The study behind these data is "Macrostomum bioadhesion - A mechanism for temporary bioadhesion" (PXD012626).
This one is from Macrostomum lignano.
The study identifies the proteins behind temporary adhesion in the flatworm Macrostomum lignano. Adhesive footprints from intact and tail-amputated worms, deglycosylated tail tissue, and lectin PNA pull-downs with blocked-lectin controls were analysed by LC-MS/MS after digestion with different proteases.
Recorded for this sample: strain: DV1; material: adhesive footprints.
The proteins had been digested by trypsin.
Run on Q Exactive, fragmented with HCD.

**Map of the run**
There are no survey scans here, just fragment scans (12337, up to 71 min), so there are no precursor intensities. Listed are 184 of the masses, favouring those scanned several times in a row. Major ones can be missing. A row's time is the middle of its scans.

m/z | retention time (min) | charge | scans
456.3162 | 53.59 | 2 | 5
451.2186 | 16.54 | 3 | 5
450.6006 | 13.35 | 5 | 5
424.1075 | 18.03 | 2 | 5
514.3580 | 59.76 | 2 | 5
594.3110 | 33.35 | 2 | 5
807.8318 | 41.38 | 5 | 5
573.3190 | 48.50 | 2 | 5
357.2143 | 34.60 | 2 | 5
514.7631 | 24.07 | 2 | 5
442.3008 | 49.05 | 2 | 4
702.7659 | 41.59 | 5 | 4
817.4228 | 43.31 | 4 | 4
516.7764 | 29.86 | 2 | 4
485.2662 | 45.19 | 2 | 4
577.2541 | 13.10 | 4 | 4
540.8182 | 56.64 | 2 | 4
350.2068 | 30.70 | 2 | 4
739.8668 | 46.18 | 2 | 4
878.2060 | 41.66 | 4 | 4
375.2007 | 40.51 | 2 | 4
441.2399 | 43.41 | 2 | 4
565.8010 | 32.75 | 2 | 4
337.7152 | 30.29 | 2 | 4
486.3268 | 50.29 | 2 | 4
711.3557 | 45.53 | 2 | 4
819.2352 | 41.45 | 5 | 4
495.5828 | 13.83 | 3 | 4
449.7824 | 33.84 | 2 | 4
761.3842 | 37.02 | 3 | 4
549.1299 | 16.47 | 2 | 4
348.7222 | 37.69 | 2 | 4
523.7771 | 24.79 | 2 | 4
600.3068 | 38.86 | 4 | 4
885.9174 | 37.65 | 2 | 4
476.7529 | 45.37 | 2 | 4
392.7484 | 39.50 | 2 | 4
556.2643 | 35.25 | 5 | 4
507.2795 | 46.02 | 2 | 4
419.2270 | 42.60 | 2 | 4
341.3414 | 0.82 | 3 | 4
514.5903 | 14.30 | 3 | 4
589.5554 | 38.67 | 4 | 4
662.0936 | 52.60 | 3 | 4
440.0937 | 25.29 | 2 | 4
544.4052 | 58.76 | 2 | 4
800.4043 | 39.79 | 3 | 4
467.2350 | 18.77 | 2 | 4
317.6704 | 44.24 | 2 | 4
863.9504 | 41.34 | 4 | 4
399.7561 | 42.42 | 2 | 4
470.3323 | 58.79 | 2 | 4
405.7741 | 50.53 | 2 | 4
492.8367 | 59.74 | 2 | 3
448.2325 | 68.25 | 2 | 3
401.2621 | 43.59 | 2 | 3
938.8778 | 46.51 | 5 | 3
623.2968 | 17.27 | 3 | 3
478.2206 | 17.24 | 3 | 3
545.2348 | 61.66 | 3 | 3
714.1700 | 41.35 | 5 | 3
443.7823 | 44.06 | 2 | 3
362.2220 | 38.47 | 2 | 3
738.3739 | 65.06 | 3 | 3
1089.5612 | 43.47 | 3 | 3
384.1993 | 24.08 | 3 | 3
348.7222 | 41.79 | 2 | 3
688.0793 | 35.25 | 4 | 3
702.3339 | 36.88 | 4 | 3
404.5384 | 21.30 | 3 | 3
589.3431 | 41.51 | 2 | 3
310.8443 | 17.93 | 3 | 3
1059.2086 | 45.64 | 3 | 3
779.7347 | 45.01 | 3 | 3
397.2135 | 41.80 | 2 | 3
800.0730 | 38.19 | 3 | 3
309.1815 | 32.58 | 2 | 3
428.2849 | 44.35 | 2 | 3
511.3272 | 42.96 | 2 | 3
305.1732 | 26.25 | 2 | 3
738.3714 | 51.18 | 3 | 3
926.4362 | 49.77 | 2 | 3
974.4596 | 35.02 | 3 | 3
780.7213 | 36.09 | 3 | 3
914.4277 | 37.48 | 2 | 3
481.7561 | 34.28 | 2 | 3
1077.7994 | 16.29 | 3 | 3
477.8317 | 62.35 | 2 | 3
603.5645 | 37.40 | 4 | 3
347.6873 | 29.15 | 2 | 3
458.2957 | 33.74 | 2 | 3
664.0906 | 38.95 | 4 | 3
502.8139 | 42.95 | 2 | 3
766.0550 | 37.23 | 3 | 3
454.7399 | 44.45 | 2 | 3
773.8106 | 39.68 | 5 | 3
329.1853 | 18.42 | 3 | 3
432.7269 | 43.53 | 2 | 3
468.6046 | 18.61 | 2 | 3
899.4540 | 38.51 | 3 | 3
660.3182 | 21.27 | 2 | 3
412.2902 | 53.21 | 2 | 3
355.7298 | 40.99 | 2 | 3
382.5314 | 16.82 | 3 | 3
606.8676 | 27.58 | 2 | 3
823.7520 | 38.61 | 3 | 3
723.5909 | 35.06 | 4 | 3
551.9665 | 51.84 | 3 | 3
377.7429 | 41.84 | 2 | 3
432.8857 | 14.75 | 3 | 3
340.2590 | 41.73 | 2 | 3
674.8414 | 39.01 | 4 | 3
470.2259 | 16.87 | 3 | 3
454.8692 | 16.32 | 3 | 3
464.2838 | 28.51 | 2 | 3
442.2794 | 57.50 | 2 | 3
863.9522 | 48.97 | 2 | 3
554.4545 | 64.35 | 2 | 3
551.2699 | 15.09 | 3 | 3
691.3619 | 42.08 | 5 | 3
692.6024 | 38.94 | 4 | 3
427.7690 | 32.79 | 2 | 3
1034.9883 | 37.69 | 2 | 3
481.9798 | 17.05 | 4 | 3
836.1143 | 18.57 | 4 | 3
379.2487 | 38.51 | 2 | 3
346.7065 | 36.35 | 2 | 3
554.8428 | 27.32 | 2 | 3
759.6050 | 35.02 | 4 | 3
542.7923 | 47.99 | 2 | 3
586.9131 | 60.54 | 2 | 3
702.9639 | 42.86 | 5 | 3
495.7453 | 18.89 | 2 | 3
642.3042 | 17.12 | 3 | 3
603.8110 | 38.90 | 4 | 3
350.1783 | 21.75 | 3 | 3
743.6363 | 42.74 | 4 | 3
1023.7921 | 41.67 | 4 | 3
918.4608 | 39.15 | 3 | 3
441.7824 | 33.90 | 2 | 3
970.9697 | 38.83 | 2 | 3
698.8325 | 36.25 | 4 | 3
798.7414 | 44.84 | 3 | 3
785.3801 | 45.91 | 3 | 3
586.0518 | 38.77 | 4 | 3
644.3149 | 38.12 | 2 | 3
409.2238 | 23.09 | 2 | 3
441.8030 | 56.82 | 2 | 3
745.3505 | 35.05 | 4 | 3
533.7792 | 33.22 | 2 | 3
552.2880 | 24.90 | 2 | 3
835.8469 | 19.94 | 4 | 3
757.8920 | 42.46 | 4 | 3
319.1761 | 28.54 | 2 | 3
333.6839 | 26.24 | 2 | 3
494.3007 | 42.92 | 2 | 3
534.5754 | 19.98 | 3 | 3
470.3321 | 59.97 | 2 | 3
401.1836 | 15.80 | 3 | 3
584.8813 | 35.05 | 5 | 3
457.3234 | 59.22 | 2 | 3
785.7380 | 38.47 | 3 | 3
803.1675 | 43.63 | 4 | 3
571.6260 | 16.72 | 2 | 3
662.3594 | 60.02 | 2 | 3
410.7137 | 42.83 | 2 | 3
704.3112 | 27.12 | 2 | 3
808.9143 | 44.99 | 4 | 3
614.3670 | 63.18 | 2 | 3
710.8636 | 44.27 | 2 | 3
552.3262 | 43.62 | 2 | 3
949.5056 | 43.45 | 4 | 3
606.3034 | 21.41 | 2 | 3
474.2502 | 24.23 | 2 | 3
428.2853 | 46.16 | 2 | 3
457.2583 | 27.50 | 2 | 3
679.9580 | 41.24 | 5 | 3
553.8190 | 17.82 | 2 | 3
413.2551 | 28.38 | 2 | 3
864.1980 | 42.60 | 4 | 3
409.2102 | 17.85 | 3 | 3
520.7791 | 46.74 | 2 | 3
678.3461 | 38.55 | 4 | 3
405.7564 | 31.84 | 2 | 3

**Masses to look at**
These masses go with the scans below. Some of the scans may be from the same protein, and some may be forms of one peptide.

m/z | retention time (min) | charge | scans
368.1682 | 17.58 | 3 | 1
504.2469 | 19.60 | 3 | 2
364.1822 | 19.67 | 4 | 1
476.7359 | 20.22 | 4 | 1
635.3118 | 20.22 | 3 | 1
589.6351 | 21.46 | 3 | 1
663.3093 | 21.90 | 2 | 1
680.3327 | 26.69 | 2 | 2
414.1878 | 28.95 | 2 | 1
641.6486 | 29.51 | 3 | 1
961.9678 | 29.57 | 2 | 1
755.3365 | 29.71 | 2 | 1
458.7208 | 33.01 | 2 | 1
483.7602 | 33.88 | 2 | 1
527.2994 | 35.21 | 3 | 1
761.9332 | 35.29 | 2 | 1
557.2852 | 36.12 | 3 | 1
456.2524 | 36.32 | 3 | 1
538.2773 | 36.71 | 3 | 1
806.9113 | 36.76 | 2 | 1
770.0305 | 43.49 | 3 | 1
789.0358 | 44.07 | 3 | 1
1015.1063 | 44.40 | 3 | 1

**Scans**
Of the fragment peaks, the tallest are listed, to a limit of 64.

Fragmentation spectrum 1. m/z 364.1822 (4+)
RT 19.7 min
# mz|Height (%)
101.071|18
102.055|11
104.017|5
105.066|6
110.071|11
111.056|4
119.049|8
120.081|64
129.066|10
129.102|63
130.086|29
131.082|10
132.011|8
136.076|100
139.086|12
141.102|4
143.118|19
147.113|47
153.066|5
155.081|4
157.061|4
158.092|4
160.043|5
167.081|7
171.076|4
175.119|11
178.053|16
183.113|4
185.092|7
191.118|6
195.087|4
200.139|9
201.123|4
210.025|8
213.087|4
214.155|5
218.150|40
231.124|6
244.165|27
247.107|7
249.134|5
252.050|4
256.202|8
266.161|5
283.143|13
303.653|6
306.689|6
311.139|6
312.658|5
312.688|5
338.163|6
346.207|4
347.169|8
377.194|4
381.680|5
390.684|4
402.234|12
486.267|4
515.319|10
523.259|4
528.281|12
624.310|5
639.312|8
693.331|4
Hits:
* KHGAETSSQYFAK | 99%
Source protein: VWFD domain-containing protein (A0A1I8GGF5)
Ion assignments: {"y1": 147.113, "y2": 218.150, "y3++": 183.113, "y4": 528.281, "b2": 266.161, "b5": 523.259, "b6": 624.310, "b6++": 312.658, "y1-H2O": 129.102, "y1-NH3": 130.086, "y2-H2O": 200.139, "y2-NH3": 201.123, "y5-NH3": 639.312, "b2-NH3": 249.134, "b4-NH3": 377.194, "b6-H2O++": 303.653, "b7-H2O": 693.331, "b7-H2O++": 347.169, "b8-H2O++": 390.684, "int. GA": 129.066, "int. HG": 195.087, "int. YF-CO": 283.143, "int. YF": 311.139, "imm. Q": 101.071, "imm. E": 102.055, "imm. H": 110.071, "imm. F": 120.081, "imm. Y": 136.076}

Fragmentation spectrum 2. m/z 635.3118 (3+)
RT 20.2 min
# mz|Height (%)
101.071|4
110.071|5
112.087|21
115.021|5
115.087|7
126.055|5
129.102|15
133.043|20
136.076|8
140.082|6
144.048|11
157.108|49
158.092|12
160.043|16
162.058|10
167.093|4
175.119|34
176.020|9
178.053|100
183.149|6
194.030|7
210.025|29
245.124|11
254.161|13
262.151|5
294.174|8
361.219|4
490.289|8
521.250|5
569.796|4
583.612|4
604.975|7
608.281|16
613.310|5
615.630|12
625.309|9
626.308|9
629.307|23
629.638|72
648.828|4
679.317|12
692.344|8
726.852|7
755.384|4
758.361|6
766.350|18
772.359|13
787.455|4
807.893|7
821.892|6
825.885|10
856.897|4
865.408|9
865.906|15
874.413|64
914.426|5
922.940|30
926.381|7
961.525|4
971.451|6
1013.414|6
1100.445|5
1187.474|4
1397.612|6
Hits:
* RPPRPLSSSC(+57.02)SASC(+57.02)VSR | 99%
Source protein: VWFD domain-containing protein (A0A1I8GGF5)
Ion assignments: {"y1": 175.119, "y2": 262.151, "y3": 361.219, "y4": 521.250, "y5": 608.281, "y6": 679.317, "y7": 766.350, "y8": 926.381, "y9": 1013.414, "y10": 1100.445, "y11": 1187.474, "y13": 1397.612, "y15++": 825.885, "y16++": 874.413, "b2": 254.161, "b10++": 569.796, "b11++": 613.310, "b12++": 648.828, "b13++": 692.344, "b14++": 772.359, "b15++": 821.892, "b16++": 865.408, "y1-H2O": 157.108, "y1-NH3": 158.092, "y2-NH3": 245.124, "y16-NH3++": 865.906, "b4-NH3": 490.289, "b5-NH3++": 294.174, "b7-NH3": 787.455, "b9-NH3": 961.525, "b16-NH3++": 856.897, "parent-H2O+++": 629.307, "parent-NH3+++": 629.638, "imm. R-NH3": 112.087, "imm. C(cam)": 133.043}

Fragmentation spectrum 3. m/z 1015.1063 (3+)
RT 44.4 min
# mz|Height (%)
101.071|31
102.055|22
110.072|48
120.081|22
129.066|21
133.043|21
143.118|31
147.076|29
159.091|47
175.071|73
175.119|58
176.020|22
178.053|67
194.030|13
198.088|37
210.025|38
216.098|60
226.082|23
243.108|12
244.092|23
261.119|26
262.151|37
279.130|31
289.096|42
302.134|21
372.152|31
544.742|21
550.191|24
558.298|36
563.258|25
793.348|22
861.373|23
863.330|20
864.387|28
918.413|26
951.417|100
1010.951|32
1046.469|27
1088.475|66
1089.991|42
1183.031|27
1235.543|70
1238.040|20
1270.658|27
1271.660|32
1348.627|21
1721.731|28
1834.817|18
Hits:
* SSSQC(+57.02)QNASAWLEEDIFHSATEC(+57.02)VER at M+2 | 99%
Source protein: VWFD domain-containing protein (A0A1I8GGF5)
Ion assignments: {"y1": 175.119, "y4": 563.258, "y6": 793.348, "y7": 864.387, "y8": 951.417, "y9": 1088.475, "y9++": 544.742, "y10": 1235.543, "y11": 1348.627, "y14": 1721.731, "y14++": 861.373, "y15": 1834.817, "y16++": 1010.951, "y17++": 1046.469, "y18++": 1089.991, "b2": 175.071, "b5": 550.191, "b8": 863.330, "y21-NH3++": 1238.040, "b3-H2O": 244.092, "b4-H2O": 372.152, "a2": 147.076, "int. SQ-H2O": 198.088, "int. SQ": 216.098, "int. QN": 243.108, "int. QC(+57.02)": 289.096, "int. ATE": 302.134, "imm. Q": 101.071, "imm. E": 102.055, "imm. H": 110.072, "imm. F": 120.081, "imm. C(cam)": 133.043, "imm. W": 159.091}

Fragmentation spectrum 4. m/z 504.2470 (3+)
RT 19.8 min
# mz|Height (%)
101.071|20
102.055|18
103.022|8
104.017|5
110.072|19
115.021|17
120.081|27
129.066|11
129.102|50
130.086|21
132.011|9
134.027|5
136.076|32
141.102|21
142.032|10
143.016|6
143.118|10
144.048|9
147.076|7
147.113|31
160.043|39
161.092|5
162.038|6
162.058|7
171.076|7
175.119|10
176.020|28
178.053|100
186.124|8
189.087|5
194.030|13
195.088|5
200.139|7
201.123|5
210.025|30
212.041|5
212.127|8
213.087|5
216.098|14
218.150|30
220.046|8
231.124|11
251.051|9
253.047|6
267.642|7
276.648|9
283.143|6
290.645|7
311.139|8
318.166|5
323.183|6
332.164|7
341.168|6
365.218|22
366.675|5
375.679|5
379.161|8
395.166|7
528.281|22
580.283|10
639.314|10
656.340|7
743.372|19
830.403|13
Compared with scan 1, this peptide measures about 57.02 Da heavier. Recurring here: scan 1's y1, y2 and y4. Moved by the same mass, divided by the ion's charge: scan 1's b2 to 323.183, b5 to 580.283, b6++ to 341.168.
Hits:
* (+57.02)-KHGAETSSQYFAK | 75%
* KH(+57.02)GAETSSQYFAK | 10%
These differ only in where the modification sits.
Source protein: VWFD domain-containing protein (A0A1I8GGF5)
Ion assignments under the best match: {"y1": 147.113, "y2": 218.150, "y3": 365.218, "y4": 528.281, "y5": 656.340, "y6": 743.372, "y7": 830.403, "b1": 186.124, "b2": 323.183, "b5": 580.283, "b5++": 290.645, "b6++": 341.168, "y1-H2O": 129.102, "y1-NH3": 130.086, "y2-H2O": 200.139, "y2-NH3": 201.123, "y5-NH3": 639.314, "b6-H2O++": 332.164, "b7-H2O++": 375.679, "int. SQY": 379.161, "int. HGAE": 395.166, "imm. Q": 101.071, "imm. E": 102.055, "imm. H": 110.072, "imm. F": 120.081, "imm. Y": 136.076}

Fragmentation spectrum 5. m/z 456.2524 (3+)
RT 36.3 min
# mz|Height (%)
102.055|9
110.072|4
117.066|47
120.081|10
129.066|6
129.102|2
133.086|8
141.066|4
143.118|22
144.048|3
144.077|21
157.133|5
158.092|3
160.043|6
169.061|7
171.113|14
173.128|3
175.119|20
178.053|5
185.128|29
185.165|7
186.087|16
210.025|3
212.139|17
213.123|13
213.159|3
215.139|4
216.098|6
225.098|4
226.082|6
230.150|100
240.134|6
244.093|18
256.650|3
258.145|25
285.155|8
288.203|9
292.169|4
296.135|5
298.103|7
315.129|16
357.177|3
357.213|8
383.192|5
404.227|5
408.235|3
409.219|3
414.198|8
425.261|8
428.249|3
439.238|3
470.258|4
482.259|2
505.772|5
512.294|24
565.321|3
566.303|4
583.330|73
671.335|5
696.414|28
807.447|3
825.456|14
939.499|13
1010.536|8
Hits:
* (+57.02)-SLVANEIASHLR | 75%
Source protein: a variant or close relative of VWFD domain-containing protein (A0A1I8GGF5), if the peptide is right
Ion assignments: {"y1": 175.119, "y2": 288.203, "y3": 425.261, "y4": 512.294, "y4++": 256.650, "y5": 583.330, "y5++": 292.169, "y6": 696.414, "y7": 825.456, "y8": 939.499, "y8++": 470.258, "y9": 1010.536, "y9++": 505.772, "b2": 258.145, "b3": 357.213, "b4": 428.249, "b6": 671.335, "y1-NH3": 158.092, "y3-NH3": 408.235, "y5-H2O": 565.321, "y5-NH3": 566.303, "y7-H2O": 807.447, "y7-H2O++": 404.227, "b2-H2O": 240.134, "a1": 117.066, "a2": 230.150, "int. VA-CO": 143.118, "int. IA-CO": 157.133, "int. VA": 171.113, "int. IA": 185.128, "int. LV-CO": 185.165, "int. AN": 186.087, "int. LV": 213.159, "int. NE-CO": 216.098, "int. SH": 225.098, "int. NE-H2O": 226.082, "int. NE": 244.093, "int. VAN": 285.155, "int. ASH": 296.135, "int. ANE": 315.129, "int. NEI": 357.177, "int. IASH": 409.219, "int. VANE": 414.198, "imm. E": 102.055, "imm. H": 110.072}

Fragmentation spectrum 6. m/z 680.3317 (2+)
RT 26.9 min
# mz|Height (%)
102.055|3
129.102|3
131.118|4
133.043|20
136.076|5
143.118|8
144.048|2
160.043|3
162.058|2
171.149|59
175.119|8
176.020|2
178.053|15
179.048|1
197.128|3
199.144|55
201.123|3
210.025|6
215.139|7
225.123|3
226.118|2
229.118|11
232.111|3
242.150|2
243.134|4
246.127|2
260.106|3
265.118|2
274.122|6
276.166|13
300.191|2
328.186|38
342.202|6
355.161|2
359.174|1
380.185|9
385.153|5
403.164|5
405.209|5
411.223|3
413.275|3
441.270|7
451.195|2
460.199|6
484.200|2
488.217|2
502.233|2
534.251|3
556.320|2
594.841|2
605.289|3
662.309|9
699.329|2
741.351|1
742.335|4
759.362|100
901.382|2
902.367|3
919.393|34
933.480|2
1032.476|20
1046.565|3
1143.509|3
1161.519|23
Hits:
* VVELC(+57.02)PGAEETR | 99%
Source protein: VWFD domain-containing protein (A0A1I8GGF5)
Ion assignments: {"y1": 175.119, "y2": 276.166, "y3": 405.209, "y4": 534.251, "y5": 605.289, "y6": 662.309, "y7": 759.362, "y7++": 380.185, "y8": 919.393, "y8++": 460.199, "y9": 1032.476, "y10": 1161.519, "b2": 199.144, "b3": 328.186, "b4": 441.270, "y7-H2O": 741.351, "y7-NH3": 742.335, "y8-H2O": 901.382, "y8-NH3": 902.367, "y8-H2O++": 451.195, "y10-H2O": 1143.509, "a2": 171.149, "a3": 300.191, "a4": 413.275, "int. VE-CO": 201.123, "int. EL-CO": 215.139, "int. EL-H2O": 225.123, "int. PGA": 226.118, "int. VE": 229.118, "int. EL": 243.134, "int. LC(+57.02)-CO": 246.127, "int. LC(+57.02)": 274.122, "int. VEL": 342.202, "int. PGAE": 355.161, "int. ELC(+57.02)-H2O": 385.153, "int. ELC(+57.02)": 403.164, "int. PGAEE": 484.200, "int. VELC(+57.02)": 502.233, "imm. E": 102.055, "imm. C(cam)": 133.043}

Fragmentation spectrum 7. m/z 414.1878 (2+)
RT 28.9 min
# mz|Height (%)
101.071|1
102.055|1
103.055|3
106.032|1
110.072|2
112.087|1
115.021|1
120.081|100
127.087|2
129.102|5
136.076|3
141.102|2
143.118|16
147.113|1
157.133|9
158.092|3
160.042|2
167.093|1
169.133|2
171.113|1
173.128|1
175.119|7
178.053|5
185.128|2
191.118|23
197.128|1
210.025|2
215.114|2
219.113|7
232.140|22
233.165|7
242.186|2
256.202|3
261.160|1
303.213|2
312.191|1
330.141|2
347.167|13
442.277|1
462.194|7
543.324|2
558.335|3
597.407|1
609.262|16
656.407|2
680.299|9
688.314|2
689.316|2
Hits:
* FAFDN(+0.98)GR | 99%
Source protein: VWFD domain-containing protein (A0A1I8GGF5)
Ion assignments: {"y1": 175.119, "y2": 232.140, "y3": 347.167, "y4": 462.194, "y5": 609.262, "y6": 680.299, "b2": 219.113, "y1-NH3": 158.092, "y2-NH3": 215.114, "y3-NH3": 330.141, "a2": 191.118, "imm. R-NH3": 112.087, "imm. F": 120.081}

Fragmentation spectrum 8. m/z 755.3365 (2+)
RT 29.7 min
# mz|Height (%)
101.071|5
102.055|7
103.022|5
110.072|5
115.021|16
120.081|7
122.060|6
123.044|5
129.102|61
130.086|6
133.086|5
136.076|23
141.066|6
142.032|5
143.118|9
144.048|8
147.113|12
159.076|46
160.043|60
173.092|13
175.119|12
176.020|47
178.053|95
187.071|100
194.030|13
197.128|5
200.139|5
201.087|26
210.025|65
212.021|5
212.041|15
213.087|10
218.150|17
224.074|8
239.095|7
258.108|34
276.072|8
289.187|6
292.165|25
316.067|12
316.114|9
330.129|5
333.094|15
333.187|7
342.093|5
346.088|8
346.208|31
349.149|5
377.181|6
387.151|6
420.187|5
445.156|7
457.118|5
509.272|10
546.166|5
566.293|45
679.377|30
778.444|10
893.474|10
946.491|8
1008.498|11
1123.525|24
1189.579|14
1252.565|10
Hits:
* DAAEDDDVIGYGAAK | 99%
Source protein: a variant or close relative of VWFD domain-containing protein (A0A1I8GGF5)
Ion assignments: {"y1": 147.113, "y2": 218.150, "y3": 289.187, "y4": 346.208, "y5": 509.272, "y6": 566.293, "y7": 679.377, "y8": 778.444, "y9": 893.474, "y10": 1008.498, "y11": 1123.525, "y12": 1252.565, "b2": 187.071, "b3": 258.108, "b4": 387.151, "y1-H2O": 129.102, "y1-NH3": 130.086, "y2-H2O": 200.139, "a2": 159.076, "int. AED": 316.114, "int. DDV": 330.129, "int. DDD": 346.088, "int. GYGA": 349.149, "int. DDDV": 445.156, "imm. E": 102.055, "imm. Y": 136.076}

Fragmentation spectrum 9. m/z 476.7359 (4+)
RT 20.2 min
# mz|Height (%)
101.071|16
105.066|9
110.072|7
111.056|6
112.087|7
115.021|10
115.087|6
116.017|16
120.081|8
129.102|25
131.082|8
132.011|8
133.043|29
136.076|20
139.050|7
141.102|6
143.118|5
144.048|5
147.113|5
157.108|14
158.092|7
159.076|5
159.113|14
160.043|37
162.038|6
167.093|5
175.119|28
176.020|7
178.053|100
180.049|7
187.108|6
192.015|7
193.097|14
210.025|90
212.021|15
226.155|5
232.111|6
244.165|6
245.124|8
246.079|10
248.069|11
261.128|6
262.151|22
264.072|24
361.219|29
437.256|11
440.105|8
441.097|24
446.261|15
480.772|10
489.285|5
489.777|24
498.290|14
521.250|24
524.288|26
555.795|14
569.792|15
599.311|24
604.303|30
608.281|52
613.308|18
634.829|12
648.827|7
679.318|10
Same neutral mass as scan 2, in a different charge state and at about the same time. The peaks in common include that scan's b11++, b12++, y1, y2, y3, y4, y5 and y6.
Hits:
* RPPRPLSSSC(+57.02)SASC(+57.02)VSR | 99%
Source protein: VWFD domain-containing protein (A0A1I8GGF5)
Ion assignments: {"y1": 175.119, "y2": 262.151, "y3": 361.219, "y4": 521.250, "y4++": 261.128, "y5": 608.281, "y6": 679.318, "b8++": 446.261, "b9++": 489.777, "b10++": 569.792, "b11++": 613.308, "b12++": 648.827, "y1-H2O": 157.108, "y1-NH3": 158.092, "y2-NH3": 245.124, "b8-H2O++": 437.256, "b9-H2O++": 480.772, "b11-H2O++": 604.303, "imm. R-NH3": 112.087, "imm. C(cam)": 133.043}

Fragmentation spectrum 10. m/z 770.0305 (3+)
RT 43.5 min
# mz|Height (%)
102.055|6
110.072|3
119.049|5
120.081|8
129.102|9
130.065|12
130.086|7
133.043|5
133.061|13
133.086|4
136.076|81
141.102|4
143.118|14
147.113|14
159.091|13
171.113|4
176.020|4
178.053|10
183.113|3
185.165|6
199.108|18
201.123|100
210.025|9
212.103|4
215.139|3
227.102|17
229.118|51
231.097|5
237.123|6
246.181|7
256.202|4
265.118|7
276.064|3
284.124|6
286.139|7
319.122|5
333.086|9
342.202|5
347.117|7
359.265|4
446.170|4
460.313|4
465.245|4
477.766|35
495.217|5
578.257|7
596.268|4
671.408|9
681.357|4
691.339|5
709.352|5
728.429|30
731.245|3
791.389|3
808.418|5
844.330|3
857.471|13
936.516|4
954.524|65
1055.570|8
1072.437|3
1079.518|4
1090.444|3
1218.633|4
Hits:
* DILGDC(+57.02)WTEYTPEGPNTLVK | 99%
Source protein: VWFD domain-containing protein (A0A1I8GGF5)
Ion assignments: {"y1": 147.113, "y2": 246.181, "y3": 359.265, "y4": 460.313, "y6": 671.408, "y7": 728.429, "y8": 857.471, "y9": 954.524, "y9++": 477.766, "y10": 1055.570, "y11": 1218.633, "b2": 229.118, "b3": 342.202, "b9": 1090.444, "y1-H2O": 129.102, "y1-NH3": 130.086, "y9-H2O": 936.516, "b9-H2O": 1072.437, "a2": 201.123, "int. LG-CO": 143.118, "int. LG": 171.113, "int. TP": 199.108, "int. PN": 212.103, "int. TL": 215.139, "int. PE": 227.102, "int. TE": 231.097, "int. YT-CO": 237.123, "int. YT": 265.118, "int. DC(+57.02)": 276.064, "int. PEG": 284.124, "int. LGD": 286.139, "int. C(+57.02)W-CO": 319.122, "int. GDC(+57.02)": 333.086, "int. C(+57.02)W": 347.117, "int. LGDC(+57.02)": 446.170, "int. PEGPN": 495.217, "int. PEGPNT": 596.268, "imm. E": 102.055, "imm. C(cam)": 133.043, "imm. Y": 136.076, "imm. W": 159.091}

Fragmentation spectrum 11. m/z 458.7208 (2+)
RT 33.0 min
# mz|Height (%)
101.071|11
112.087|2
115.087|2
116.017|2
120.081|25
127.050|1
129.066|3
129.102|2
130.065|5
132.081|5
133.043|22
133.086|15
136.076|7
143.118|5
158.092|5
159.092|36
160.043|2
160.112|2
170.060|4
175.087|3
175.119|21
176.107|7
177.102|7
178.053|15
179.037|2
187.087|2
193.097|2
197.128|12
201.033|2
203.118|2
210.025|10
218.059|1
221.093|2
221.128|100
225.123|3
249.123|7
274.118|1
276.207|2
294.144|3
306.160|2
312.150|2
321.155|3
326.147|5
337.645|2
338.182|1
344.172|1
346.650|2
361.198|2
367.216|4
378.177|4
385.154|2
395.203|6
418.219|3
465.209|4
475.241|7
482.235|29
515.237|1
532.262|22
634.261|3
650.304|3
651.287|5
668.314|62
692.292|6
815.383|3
Hits:
* TFWSGYR | 99%
Source protein: VWFD domain-containing protein (A0A1I8GGF5)
Ion assignments: {"y1": 175.119, "y2": 338.182, "y3": 395.203, "y4": 482.235, "y5": 668.314, "y6": 815.383, "b2": 249.123, "y1-NH3": 158.092, "y2-NH3": 321.155, "y3-NH3": 378.177, "y4-NH3": 465.209, "y5-H2O": 650.304, "y5-NH3": 651.287, "y5-NH3++": 326.147, "a2": 221.128, "int. GY-CO": 193.097, "int. GY": 221.093, "int. WS": 274.118, "imm. R-NH3": 112.087, "imm. F": 120.081, "imm. Y": 136.076, "imm. W": 159.092}

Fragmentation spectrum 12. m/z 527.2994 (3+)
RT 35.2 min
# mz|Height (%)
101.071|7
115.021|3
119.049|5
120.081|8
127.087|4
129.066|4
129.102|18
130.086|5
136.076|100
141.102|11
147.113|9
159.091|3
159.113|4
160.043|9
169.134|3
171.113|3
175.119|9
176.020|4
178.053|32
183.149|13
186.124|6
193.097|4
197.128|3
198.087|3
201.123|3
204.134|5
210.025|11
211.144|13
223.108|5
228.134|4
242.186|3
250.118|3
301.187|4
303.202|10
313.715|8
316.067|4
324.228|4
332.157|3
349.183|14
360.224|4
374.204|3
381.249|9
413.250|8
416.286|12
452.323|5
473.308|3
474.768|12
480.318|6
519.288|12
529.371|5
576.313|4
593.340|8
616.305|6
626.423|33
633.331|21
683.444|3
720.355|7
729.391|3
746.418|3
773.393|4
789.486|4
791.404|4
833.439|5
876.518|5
Hits:
* (+57.02)-KLNYQSYPLLGVK | 55%
* K(+57.02)LNYQSYPLLGVK | 10%
These differ only in where the modification sits.
Source protein: VWFD domain-containing protein (A0A1I8GGF5), if the peptide is right
Ion assignments under the best match: {"y1": 147.113, "y3": 303.202, "y4": 416.286, "y5": 529.371, "y6": 626.423, "y6++": 313.715, "y7": 789.486, "y8": 876.518, "b1": 186.124, "b3": 413.250, "b4": 576.313, "b6": 791.404, "y1-H2O": 129.102, "y1-NH3": 130.086, "b2-H2O++": 141.102, "b6-H2O": 773.393, "int. LG": 171.113, "int. PL-CO": 183.149, "int. PL": 211.144, "int. LN": 228.134, "int. PLL": 324.228, "int. YPL": 374.204, "int. PLLG": 381.249, "int. PLLGV": 480.318, "imm. Q": 101.071, "imm. Y": 136.076}

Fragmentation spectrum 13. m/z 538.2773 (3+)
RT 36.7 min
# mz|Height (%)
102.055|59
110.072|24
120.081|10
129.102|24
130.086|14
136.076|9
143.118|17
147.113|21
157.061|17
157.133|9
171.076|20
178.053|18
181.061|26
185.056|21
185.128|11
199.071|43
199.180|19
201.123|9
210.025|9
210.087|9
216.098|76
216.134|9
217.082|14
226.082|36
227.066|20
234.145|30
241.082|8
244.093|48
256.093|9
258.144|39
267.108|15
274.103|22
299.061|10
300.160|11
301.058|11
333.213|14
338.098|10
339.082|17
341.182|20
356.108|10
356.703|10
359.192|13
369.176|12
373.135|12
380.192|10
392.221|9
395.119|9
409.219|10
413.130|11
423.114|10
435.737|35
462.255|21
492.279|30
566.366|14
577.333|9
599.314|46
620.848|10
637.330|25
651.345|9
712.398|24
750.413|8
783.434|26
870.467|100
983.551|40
Hits:
* NEESGLISALHEVSK | 99%
Source protein: VWFD domain-containing protein (A0A1I8GGF5)
Ion assignments: {"y1": 147.113, "y2": 234.145, "y3": 333.213, "y4": 462.255, "y5": 599.314, "y5++": 300.160, "y6": 712.398, "y6++": 356.703, "y7": 783.434, "y7++": 392.221, "y8": 870.467, "y8++": 435.737, "y9": 983.551, "y9++": 492.279, "y11++": 577.333, "y12++": 620.848, "b2": 244.093, "b3": 373.135, "y1-H2O": 129.102, "y1-NH3": 130.086, "y2-H2O": 216.134, "b2-H2O": 226.082, "b2-NH3": 227.066, "b3-NH3": 356.108, "a2": 216.098, "int. AL-CO": 157.133, "int. AL": 185.128, "int. ES-H2O": 199.071, "int. IS": 201.123, "int. ES": 217.082, "int. ESG-H2O": 256.093, "int. SGL": 258.144, "int. HE": 267.108, "int. ESG": 274.103, "int. LHE": 380.192, "int. SALH": 409.219, "imm. E": 102.055, "imm. H": 110.072}

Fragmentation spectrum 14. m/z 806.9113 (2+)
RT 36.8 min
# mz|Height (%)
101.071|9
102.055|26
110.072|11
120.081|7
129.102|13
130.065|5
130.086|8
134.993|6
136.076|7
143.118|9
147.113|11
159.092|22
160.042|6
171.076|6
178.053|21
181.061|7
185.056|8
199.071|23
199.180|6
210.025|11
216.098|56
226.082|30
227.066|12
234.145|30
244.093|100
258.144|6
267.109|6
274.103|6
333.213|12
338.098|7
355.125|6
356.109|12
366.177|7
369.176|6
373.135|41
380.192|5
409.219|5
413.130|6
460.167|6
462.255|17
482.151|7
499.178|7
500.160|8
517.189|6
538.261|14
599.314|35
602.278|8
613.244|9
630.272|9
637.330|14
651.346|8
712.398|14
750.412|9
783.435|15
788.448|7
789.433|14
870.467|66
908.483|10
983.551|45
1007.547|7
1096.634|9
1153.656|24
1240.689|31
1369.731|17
Same neutral mass as scan 13, at another charge and at about the same time. Recurring here: scan 13's y2, y3, y4, y5, y6, y7, y8 and y9.
Hits:
* NEESGLISALHEVSK | 99%
Source protein: VWFD domain-containing protein (A0A1I8GGF5)
Ion assignments: {"y1": 147.113, "y2": 234.145, "y3": 333.213, "y4": 462.255, "y5": 599.314, "y6": 712.398, "y7": 783.435, "y8": 870.467, "y9": 983.551, "y10": 1096.634, "y11": 1153.656, "y12": 1240.689, "y13": 1369.731, "b2": 244.093, "b3": 373.135, "b4": 460.167, "b5": 517.189, "b6": 630.272, "y1-H2O": 129.102, "y1-NH3": 130.086, "b2-H2O": 226.082, "b2-NH3": 227.066, "b3-H2O": 355.125, "b3-NH3": 356.109, "b5-H2O": 499.178, "b5-NH3": 500.160, "b6-NH3": 613.244, "a2": 216.098, "a6": 602.278, "int. SGL": 258.144, "int. HE": 267.109, "int. ESG": 274.103, "int. HEV": 366.177, "int. LHE": 380.192, "int. SALH": 409.219, "imm. E": 102.055, "imm. H": 110.072}

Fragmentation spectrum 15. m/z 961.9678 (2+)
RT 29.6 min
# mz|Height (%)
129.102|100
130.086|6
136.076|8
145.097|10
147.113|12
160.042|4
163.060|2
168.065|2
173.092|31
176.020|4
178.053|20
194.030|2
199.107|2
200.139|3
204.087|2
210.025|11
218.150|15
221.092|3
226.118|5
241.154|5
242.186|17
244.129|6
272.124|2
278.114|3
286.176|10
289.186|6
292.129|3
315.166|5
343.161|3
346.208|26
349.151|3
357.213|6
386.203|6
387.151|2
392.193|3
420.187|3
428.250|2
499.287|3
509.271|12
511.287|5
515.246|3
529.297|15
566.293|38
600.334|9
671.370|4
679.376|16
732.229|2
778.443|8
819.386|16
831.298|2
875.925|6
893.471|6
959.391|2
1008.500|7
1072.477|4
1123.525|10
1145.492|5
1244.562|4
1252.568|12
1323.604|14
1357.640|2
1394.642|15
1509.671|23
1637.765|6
Relative to scan 8, this peptide measures about 413.26 Da heavier. The peaks in common include scan 8's y5, y6, y7, y8, y9, y10, y11 and y12. Shifted by that mass: that scan's b2 to 600.334 (b6 here), b3 to 671.370 (b7 here).
Hits:
* TAIKDAAEDDDVIGYGAAK | 99%
Source protein: a variant or close relative of VWFD domain-containing protein (A0A1I8GGF5)
Ion assignments: {"y1": 147.113, "y2": 218.150, "y3": 289.186, "y4": 346.208, "y5": 509.271, "y6": 566.293, "y7": 679.376, "y8": 778.443, "y9": 893.471, "y10": 1008.500, "y11": 1123.525, "y12": 1252.568, "y13": 1323.604, "y14": 1394.642, "y15": 1509.671, "y16": 1637.765, "y16++": 819.386, "y17++": 875.925, "b2": 173.092, "b3": 286.176, "b5": 529.297, "b6": 600.334, "b7": 671.370, "b11": 1145.492, "b12": 1244.562, "b13": 1357.640, "y1-H2O": 129.102, "y1-NH3": 130.086, "y2-H2O": 200.139, "b5-H2O": 511.287, "a2": 145.097, "int. GY": 221.092, "int. IK": 242.186, "int. KD": 244.129, "int. AAE": 272.124, "int. GYG": 278.114, "int. YGA": 292.129, "int. KDA": 315.166, "int. GYGA": 349.151, "int. IKD": 357.213, "int. KDAA": 386.203, "int. DAAE": 387.151, "int. AIKD": 428.250, "imm. Y": 136.076}

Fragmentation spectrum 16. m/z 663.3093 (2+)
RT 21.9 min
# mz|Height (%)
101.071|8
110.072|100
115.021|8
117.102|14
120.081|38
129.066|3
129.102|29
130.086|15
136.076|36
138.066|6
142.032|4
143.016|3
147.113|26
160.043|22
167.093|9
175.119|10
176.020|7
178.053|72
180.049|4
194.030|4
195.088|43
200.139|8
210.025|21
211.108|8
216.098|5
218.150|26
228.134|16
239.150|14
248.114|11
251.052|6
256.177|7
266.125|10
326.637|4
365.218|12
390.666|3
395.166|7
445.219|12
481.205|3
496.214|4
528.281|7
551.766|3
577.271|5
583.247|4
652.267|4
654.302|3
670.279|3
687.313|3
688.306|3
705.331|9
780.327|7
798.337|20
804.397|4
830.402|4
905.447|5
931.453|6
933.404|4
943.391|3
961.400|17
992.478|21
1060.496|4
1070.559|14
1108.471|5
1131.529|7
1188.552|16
Relative to scan 1, the neutral mass is about 128.10 Da lighter. The peaks in common include scan 1's y1, y2 and y4. Shifted by that mass: scan 1's b5 to 395.166 (b4 here), b6 to 496.214 (b5 here).
Hits:
* HGAETSSQYFAK | 99%
Source protein: VWFD domain-containing protein (A0A1I8GGF5)
Ion assignments: {"y1": 147.113, "y2": 218.150, "y3": 365.218, "y4": 528.281, "y7": 830.402, "y8": 931.453, "y9": 1060.496, "y10": 1131.529, "y11": 1188.552, "b2": 195.088, "b3": 266.125, "b4": 395.166, "b5": 496.214, "b6": 583.247, "b7": 670.279, "b8": 798.337, "b9": 961.400, "b9++": 481.205, "b10": 1108.471, "y1-H2O": 129.102, "y1-NH3": 130.086, "y2-H2O": 200.139, "b3-H2O": 248.114, "b7-H2O": 652.267, "b7-H2O++": 326.637, "b8-H2O": 780.327, "b8-H2O++": 390.666, "b9-H2O": 943.391, "a2": 167.093, "a9": 933.404, "parent-H2O++": 654.302, "int. GA": 129.066, "int. SQ": 216.098, "imm. Q": 101.071, "imm. H": 110.072, "imm. F": 120.081, "imm. Y": 136.076}

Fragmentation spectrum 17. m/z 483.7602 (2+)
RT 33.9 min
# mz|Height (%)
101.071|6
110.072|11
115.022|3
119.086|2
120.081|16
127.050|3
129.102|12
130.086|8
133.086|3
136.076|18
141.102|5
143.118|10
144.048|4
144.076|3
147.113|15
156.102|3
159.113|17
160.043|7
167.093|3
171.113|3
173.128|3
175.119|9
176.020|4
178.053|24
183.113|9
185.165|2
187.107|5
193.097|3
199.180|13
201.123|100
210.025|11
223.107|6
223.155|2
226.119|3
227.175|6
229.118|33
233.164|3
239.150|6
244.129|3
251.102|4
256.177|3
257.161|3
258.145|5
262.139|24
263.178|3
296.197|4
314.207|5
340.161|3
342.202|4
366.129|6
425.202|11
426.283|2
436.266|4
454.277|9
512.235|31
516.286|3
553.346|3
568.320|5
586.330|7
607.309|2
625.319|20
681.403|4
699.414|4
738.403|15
Hits:
* DLLISYDK | 99%
Source protein: Small ribosomal subunit protein uS9 (BOX15_Mlig004052g1, A0A267DZ37)
Ion assignments: {"y1": 147.113, "y2": 262.139, "y3": 425.202, "y4": 512.235, "y5": 625.319, "y6": 738.403, "b2": 229.118, "b3": 342.202, "y1-H2O": 129.102, "y1-NH3": 130.086, "y2-H2O": 244.129, "y5-H2O": 607.309, "a2": 201.123, "a3": 314.207, "int. LL-CO": 199.180, "int. SY-CO": 223.107, "int. LL": 227.175, "int. SY": 251.102, "int. SYD": 366.129, "imm. Y": 136.076}

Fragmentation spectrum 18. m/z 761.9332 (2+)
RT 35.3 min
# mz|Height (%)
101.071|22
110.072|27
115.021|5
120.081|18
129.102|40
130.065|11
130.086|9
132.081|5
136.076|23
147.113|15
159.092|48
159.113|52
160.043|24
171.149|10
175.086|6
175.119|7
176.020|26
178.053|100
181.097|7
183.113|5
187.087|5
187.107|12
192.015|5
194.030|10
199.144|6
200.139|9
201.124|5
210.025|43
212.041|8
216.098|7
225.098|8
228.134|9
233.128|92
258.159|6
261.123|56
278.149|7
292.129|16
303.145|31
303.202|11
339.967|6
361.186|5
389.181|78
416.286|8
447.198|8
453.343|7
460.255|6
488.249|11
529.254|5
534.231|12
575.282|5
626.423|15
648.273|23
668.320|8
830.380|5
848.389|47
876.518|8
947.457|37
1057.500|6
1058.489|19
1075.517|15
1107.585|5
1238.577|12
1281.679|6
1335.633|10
Hits:
* KLNYQSYPLLGVK | 90%
Source protein: VWFD domain-containing protein (A0A1I8GGF5)
Ion assignments: {"y1": 147.113, "y3": 303.202, "y4": 416.286, "y6": 626.423, "y8": 876.518, "y11": 1281.679, "b9": 1107.585, "y1-H2O": 129.102, "y1-NH3": 130.086, "imm. Q": 101.071, "imm. Y": 136.076}

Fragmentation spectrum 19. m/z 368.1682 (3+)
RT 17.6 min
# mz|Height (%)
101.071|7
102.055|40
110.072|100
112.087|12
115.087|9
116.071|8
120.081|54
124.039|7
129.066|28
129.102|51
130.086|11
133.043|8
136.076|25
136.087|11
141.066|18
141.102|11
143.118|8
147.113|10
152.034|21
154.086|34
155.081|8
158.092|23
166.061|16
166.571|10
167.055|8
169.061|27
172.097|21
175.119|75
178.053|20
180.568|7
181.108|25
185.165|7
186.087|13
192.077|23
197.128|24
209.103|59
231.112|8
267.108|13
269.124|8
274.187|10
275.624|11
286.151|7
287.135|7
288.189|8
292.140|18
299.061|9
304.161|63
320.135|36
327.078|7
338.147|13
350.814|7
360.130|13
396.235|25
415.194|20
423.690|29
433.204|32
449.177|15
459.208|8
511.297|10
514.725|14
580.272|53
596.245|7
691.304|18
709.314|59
Hits:
* GQAHEFEER | 99%
Source protein: VWFD domain-containing protein (A0A1I8GGF5)
Ion assignments: {"y1": 175.119, "y2": 304.161, "y3": 433.204, "y4": 580.272, "y5": 709.314, "y6++": 423.690, "y7++": 459.208, "b2": 186.087, "y2-H2O": 286.151, "y2-NH3": 287.135, "y3-H2O": 415.194, "y5-H2O": 691.304, "y8-NH3++": 514.725, "b2-NH3": 169.061, "a2": 158.092, "int. AH-CO": 181.108, "int. AH": 209.103, "int. HE": 267.108, "int. AHE-H2O": 320.135, "int. AHE": 338.147, "imm. Q": 101.071, "imm. E": 102.055, "imm. H": 110.072, "imm. R-NH3": 112.087, "imm. F": 120.081}

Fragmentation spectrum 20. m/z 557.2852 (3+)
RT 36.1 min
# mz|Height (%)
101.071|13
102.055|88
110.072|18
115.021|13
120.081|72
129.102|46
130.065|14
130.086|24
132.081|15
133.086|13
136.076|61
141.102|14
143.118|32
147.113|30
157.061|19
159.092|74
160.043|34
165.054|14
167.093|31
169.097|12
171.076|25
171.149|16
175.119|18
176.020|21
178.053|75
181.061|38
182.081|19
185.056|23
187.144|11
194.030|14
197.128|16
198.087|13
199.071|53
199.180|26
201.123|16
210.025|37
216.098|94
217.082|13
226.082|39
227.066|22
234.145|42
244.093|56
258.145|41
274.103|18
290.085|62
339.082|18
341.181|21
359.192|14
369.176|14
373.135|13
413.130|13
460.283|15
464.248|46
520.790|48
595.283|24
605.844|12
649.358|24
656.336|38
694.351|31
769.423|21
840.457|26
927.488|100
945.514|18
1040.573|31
Against scan 13, the neutral mass is about 57.02 Da heavier. The peaks in common include that scan's b2, b3, y1 and y2. Moved by the same mass, divided by the ion's charge: that scan's y5 to 656.336, y6 to 769.423, y7 to 840.457, y8 to 927.488, y8++ to 464.248.
Hits:
* NEESGLISALH(+57.02)EVSK | 65%
* NEESGLISALHE(+57.02)VSK | 5%
These differ only in where the modification sits.
Source protein: VWFD domain-containing protein (A0A1I8GGF5), if the peptide is right
Ion assignments under the best match: {"y1": 147.113, "y2": 234.145, "y5": 656.336, "y6": 769.423, "y7": 840.457, "y8": 927.488, "y8++": 464.248, "y9": 1040.573, "y9++": 520.790, "y11++": 605.844, "y12++": 649.358, "b2": 244.093, "b3": 373.135, "y1-H2O": 129.102, "y1-NH3": 130.086, "b2-H2O": 226.082, "b2-NH3": 227.066, "a2": 216.098, "int. SGL": 258.145, "int. ESG": 274.103, "imm. E": 102.055, "imm. H": 110.072}

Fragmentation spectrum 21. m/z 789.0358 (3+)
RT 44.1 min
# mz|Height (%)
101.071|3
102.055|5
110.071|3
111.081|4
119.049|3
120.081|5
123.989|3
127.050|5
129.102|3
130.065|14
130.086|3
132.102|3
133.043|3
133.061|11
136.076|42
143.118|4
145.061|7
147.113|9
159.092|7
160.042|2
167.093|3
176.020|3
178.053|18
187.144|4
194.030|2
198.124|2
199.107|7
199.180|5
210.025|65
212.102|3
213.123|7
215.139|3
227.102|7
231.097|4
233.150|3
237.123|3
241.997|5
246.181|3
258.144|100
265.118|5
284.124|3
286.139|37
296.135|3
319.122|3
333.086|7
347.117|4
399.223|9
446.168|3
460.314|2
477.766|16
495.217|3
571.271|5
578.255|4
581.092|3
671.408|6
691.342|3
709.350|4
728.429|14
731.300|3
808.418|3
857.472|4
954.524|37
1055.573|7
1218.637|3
Against scan 10, the neutral mass is about 57.02 Da heavier. Recurring here: that scan's y4, y6, y7, y8, y9, y9++, y10 and y11. Moved by the same mass: scan 10's b2 to 286.139, b3 to 399.223.
Hits:
* (+57.02)-DILGDC(+57.02)WTEYTPEGPNTLVK | 65%
* D(+57.02)ILGDC(+57.02)WTEYTPEGPNTLVK | 5%
These differ only in where the modification sits.
Source protein: VWFD domain-containing protein (A0A1I8GGF5), if the peptide is right
Ion assignments under the best match: {"y1": 147.113, "y2": 246.181, "y4": 460.314, "y6": 671.408, "y7": 728.429, "y8": 857.472, "y9": 954.524, "y9++": 477.766, "y10": 1055.573, "y11": 1218.637, "b2": 286.139, "b3": 399.223, "b5": 571.271, "b6": 731.300, "y1-H2O": 129.102, "y1-NH3": 130.086, "a1": 145.061, "a2": 258.144, "int. TL-CO": 187.144, "int. TP": 199.107, "int. PN": 212.102, "int. TL": 215.139, "int. PE": 227.102, "int. TE": 231.097, "int. YT-CO": 237.123, "int. YT": 265.118, "int. PEG": 284.124, "int. C(+57.02)W-CO": 319.122, "int. GDC(+57.02)": 333.086, "int. C(+57.02)W": 347.117, "int. LGDC(+57.02)": 446.168, "int. PEGPN": 495.217, "imm. E": 102.055, "imm. C(cam)": 133.043, "imm. Y": 136.076, "imm. W": 159.092}

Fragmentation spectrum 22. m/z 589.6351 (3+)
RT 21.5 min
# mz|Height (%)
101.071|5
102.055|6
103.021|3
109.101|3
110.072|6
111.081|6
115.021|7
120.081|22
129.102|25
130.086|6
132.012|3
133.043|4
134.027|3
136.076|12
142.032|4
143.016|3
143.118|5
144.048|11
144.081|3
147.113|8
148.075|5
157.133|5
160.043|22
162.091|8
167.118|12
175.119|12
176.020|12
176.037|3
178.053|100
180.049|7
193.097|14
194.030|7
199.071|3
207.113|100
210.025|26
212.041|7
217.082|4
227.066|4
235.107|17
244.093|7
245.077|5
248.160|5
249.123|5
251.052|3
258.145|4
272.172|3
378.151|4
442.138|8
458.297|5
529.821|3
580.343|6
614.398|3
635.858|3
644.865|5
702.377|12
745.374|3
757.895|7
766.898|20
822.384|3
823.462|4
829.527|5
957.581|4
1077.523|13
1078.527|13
Hits:
* SFEDETTQSKRPITK | 99%
Source protein: VWFD domain-containing protein (A0A1I8GGF5)
Ion assignments: {"y1": 147.113, "y2": 248.160, "y4": 458.297, "y5": 614.398, "y7": 829.527, "y8": 957.581, "y9++": 529.821, "y10++": 580.343, "y11++": 644.865, "y12++": 702.377, "y13++": 766.898, "b2": 235.107, "y1-H2O": 129.102, "y1-NH3": 130.086, "y11-H2O++": 635.858, "y13-H2O++": 757.895, "a2": 207.113, "imm. Q": 101.071, "imm. E": 102.055, "imm. F": 120.081}

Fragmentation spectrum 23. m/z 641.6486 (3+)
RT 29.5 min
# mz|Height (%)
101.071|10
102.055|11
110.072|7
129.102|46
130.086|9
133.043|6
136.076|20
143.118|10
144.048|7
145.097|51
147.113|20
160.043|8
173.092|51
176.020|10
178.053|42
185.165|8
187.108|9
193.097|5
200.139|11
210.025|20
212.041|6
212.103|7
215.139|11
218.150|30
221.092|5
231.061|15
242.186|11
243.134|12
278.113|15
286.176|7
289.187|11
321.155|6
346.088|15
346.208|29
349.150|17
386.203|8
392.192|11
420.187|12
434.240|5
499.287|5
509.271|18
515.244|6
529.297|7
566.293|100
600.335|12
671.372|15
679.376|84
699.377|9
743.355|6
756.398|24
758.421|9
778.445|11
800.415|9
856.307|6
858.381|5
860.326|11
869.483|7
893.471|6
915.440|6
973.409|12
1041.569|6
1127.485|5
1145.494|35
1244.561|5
The same neutral mass as scan 15, at another charge and at about the same time. Recurring here: that scan's y2, y3, y4, y5, y6, y7, y8 and y9.
Hits:
* TAIKDAAEDDDVIGYGAAK | 99%
Source protein: a variant or close relative of VWFD domain-containing protein (A0A1I8GGF5)
Ion assignments: {"y1": 147.113, "y2": 218.150, "y3": 289.187, "y3++": 145.097, "y4": 346.208, "y5": 509.271, "y6": 566.293, "y7": 679.376, "y8": 778.445, "y9": 893.471, "b2": 173.092, "b3": 286.176, "b5": 529.297, "b6": 600.335, "b7": 671.372, "b8": 800.415, "b9": 915.440, "b11": 1145.494, "b12": 1244.561, "y1-H2O": 129.102, "y1-NH3": 130.086, "y2-H2O": 200.139, "b11-H2O": 1127.485, "int. GY-CO": 193.097, "int. GY": 221.092, "int. DD": 231.061, "int. IK": 242.186, "int. GYG": 278.113, "int. DDD": 346.088, "int. GYGA": 349.150, "int. KDAA": 386.203, "imm. E": 102.055, "imm. Y": 136.076}
Probable second peptide in the scan: LEATLGPEAVQR, charge 2, m/z 642.35; its peaks: b2 243.134, y6 699.377, y7 756.398, y8 869.483, y10 1041.569

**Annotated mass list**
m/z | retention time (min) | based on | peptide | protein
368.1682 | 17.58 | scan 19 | GQAHEFEER | VWFD domain-containing protein (A0A1I8GGF5)
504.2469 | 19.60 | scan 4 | (+57.02)-KHGAETSSQYFAK (site uncertain) | VWFD domain-containing protein (A0A1I8GGF5)
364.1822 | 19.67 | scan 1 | KHGAETSSQYFAK | VWFD domain-containing protein (A0A1I8GGF5)
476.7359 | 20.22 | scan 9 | RPPRPLSSSC(+57.02)SASC(+57.02)VSR | VWFD domain-containing protein (A0A1I8GGF5)
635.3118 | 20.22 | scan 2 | RPPRPLSSSC(+57.02)SASC(+57.02)VSR | VWFD domain-containing protein (A0A1I8GGF5)
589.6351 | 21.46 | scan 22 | SFEDETTQSKRPITK | VWFD domain-containing protein (A0A1I8GGF5)
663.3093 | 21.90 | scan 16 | HGAETSSQYFAK | VWFD domain-containing protein (A0A1I8GGF5)
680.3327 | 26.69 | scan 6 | VVELC(+57.02)PGAEETR | VWFD domain-containing protein (A0A1I8GGF5)
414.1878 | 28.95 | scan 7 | FAFDN(+0.98)GR | VWFD domain-containing protein (A0A1I8GGF5)
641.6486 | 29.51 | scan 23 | TAIKDAAEDDDVIGYGAAK | a variant or close relative of VWFD domain-containing protein (A0A1I8GGF5)
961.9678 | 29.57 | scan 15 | TAIKDAAEDDDVIGYGAAK | a variant or close relative of VWFD domain-containing protein (A0A1I8GGF5)
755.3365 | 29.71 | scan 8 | DAAEDDDVIGYGAAK | a variant or close relative of VWFD domain-containing protein (A0A1I8GGF5)
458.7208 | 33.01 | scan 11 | TFWSGYR | VWFD domain-containing protein (A0A1I8GGF5)
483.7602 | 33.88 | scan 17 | DLLISYDK | Small ribosomal subunit protein uS9 (A0A267DZ37)
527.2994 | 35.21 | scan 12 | (+57.02)-KLNYQSYPLLGVK (uncertain) | VWFD domain-containing protein (A0A1I8GGF5), if the peptide is right
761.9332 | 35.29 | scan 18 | KLNYQSYPLLGVK | VWFD domain-containing protein (A0A1I8GGF5)
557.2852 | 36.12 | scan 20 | NEESGLISALH(+57.02)EVSK (uncertain) | VWFD domain-containing protein (A0A1I8GGF5), if the peptide is right
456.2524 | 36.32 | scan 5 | (+57.02)-SLVANEIASHLR (uncertain) | a variant or close relative of VWFD domain-containing protein (A0A1I8GGF5), if the peptide is right
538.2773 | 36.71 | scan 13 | NEESGLISALHEVSK | VWFD domain-containing protein (A0A1I8GGF5)
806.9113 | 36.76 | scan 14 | NEESGLISALHEVSK | VWFD domain-containing protein (A0A1I8GGF5)
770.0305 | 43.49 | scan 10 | DILGDC(+57.02)WTEYTPEGPNTLVK | VWFD domain-containing protein (A0A1I8GGF5)
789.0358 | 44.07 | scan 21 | (+57.02)-DILGDC(+57.02)WTEYTPEGPNTLVK (uncertain) | VWFD domain-containing protein (A0A1I8GGF5), if the peptide is right
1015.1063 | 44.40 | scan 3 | SSSQC(+57.02)QNASAWLEEDIFHSATEC(+57.02)VER at M+2 | VWFD domain-containing protein (A0A1I8GGF5)

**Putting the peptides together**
- Scans 1, 2, 3, 4, 6, 7, 8, 9, 10, 11, 13, 14, 15, 16, 18, 19, 22 and 23: 14 peptides of VWFD domain-containing protein (A0A1I8GGF5) or of its close relatives. Scans 5, 12, 20 and 21 may belong here too.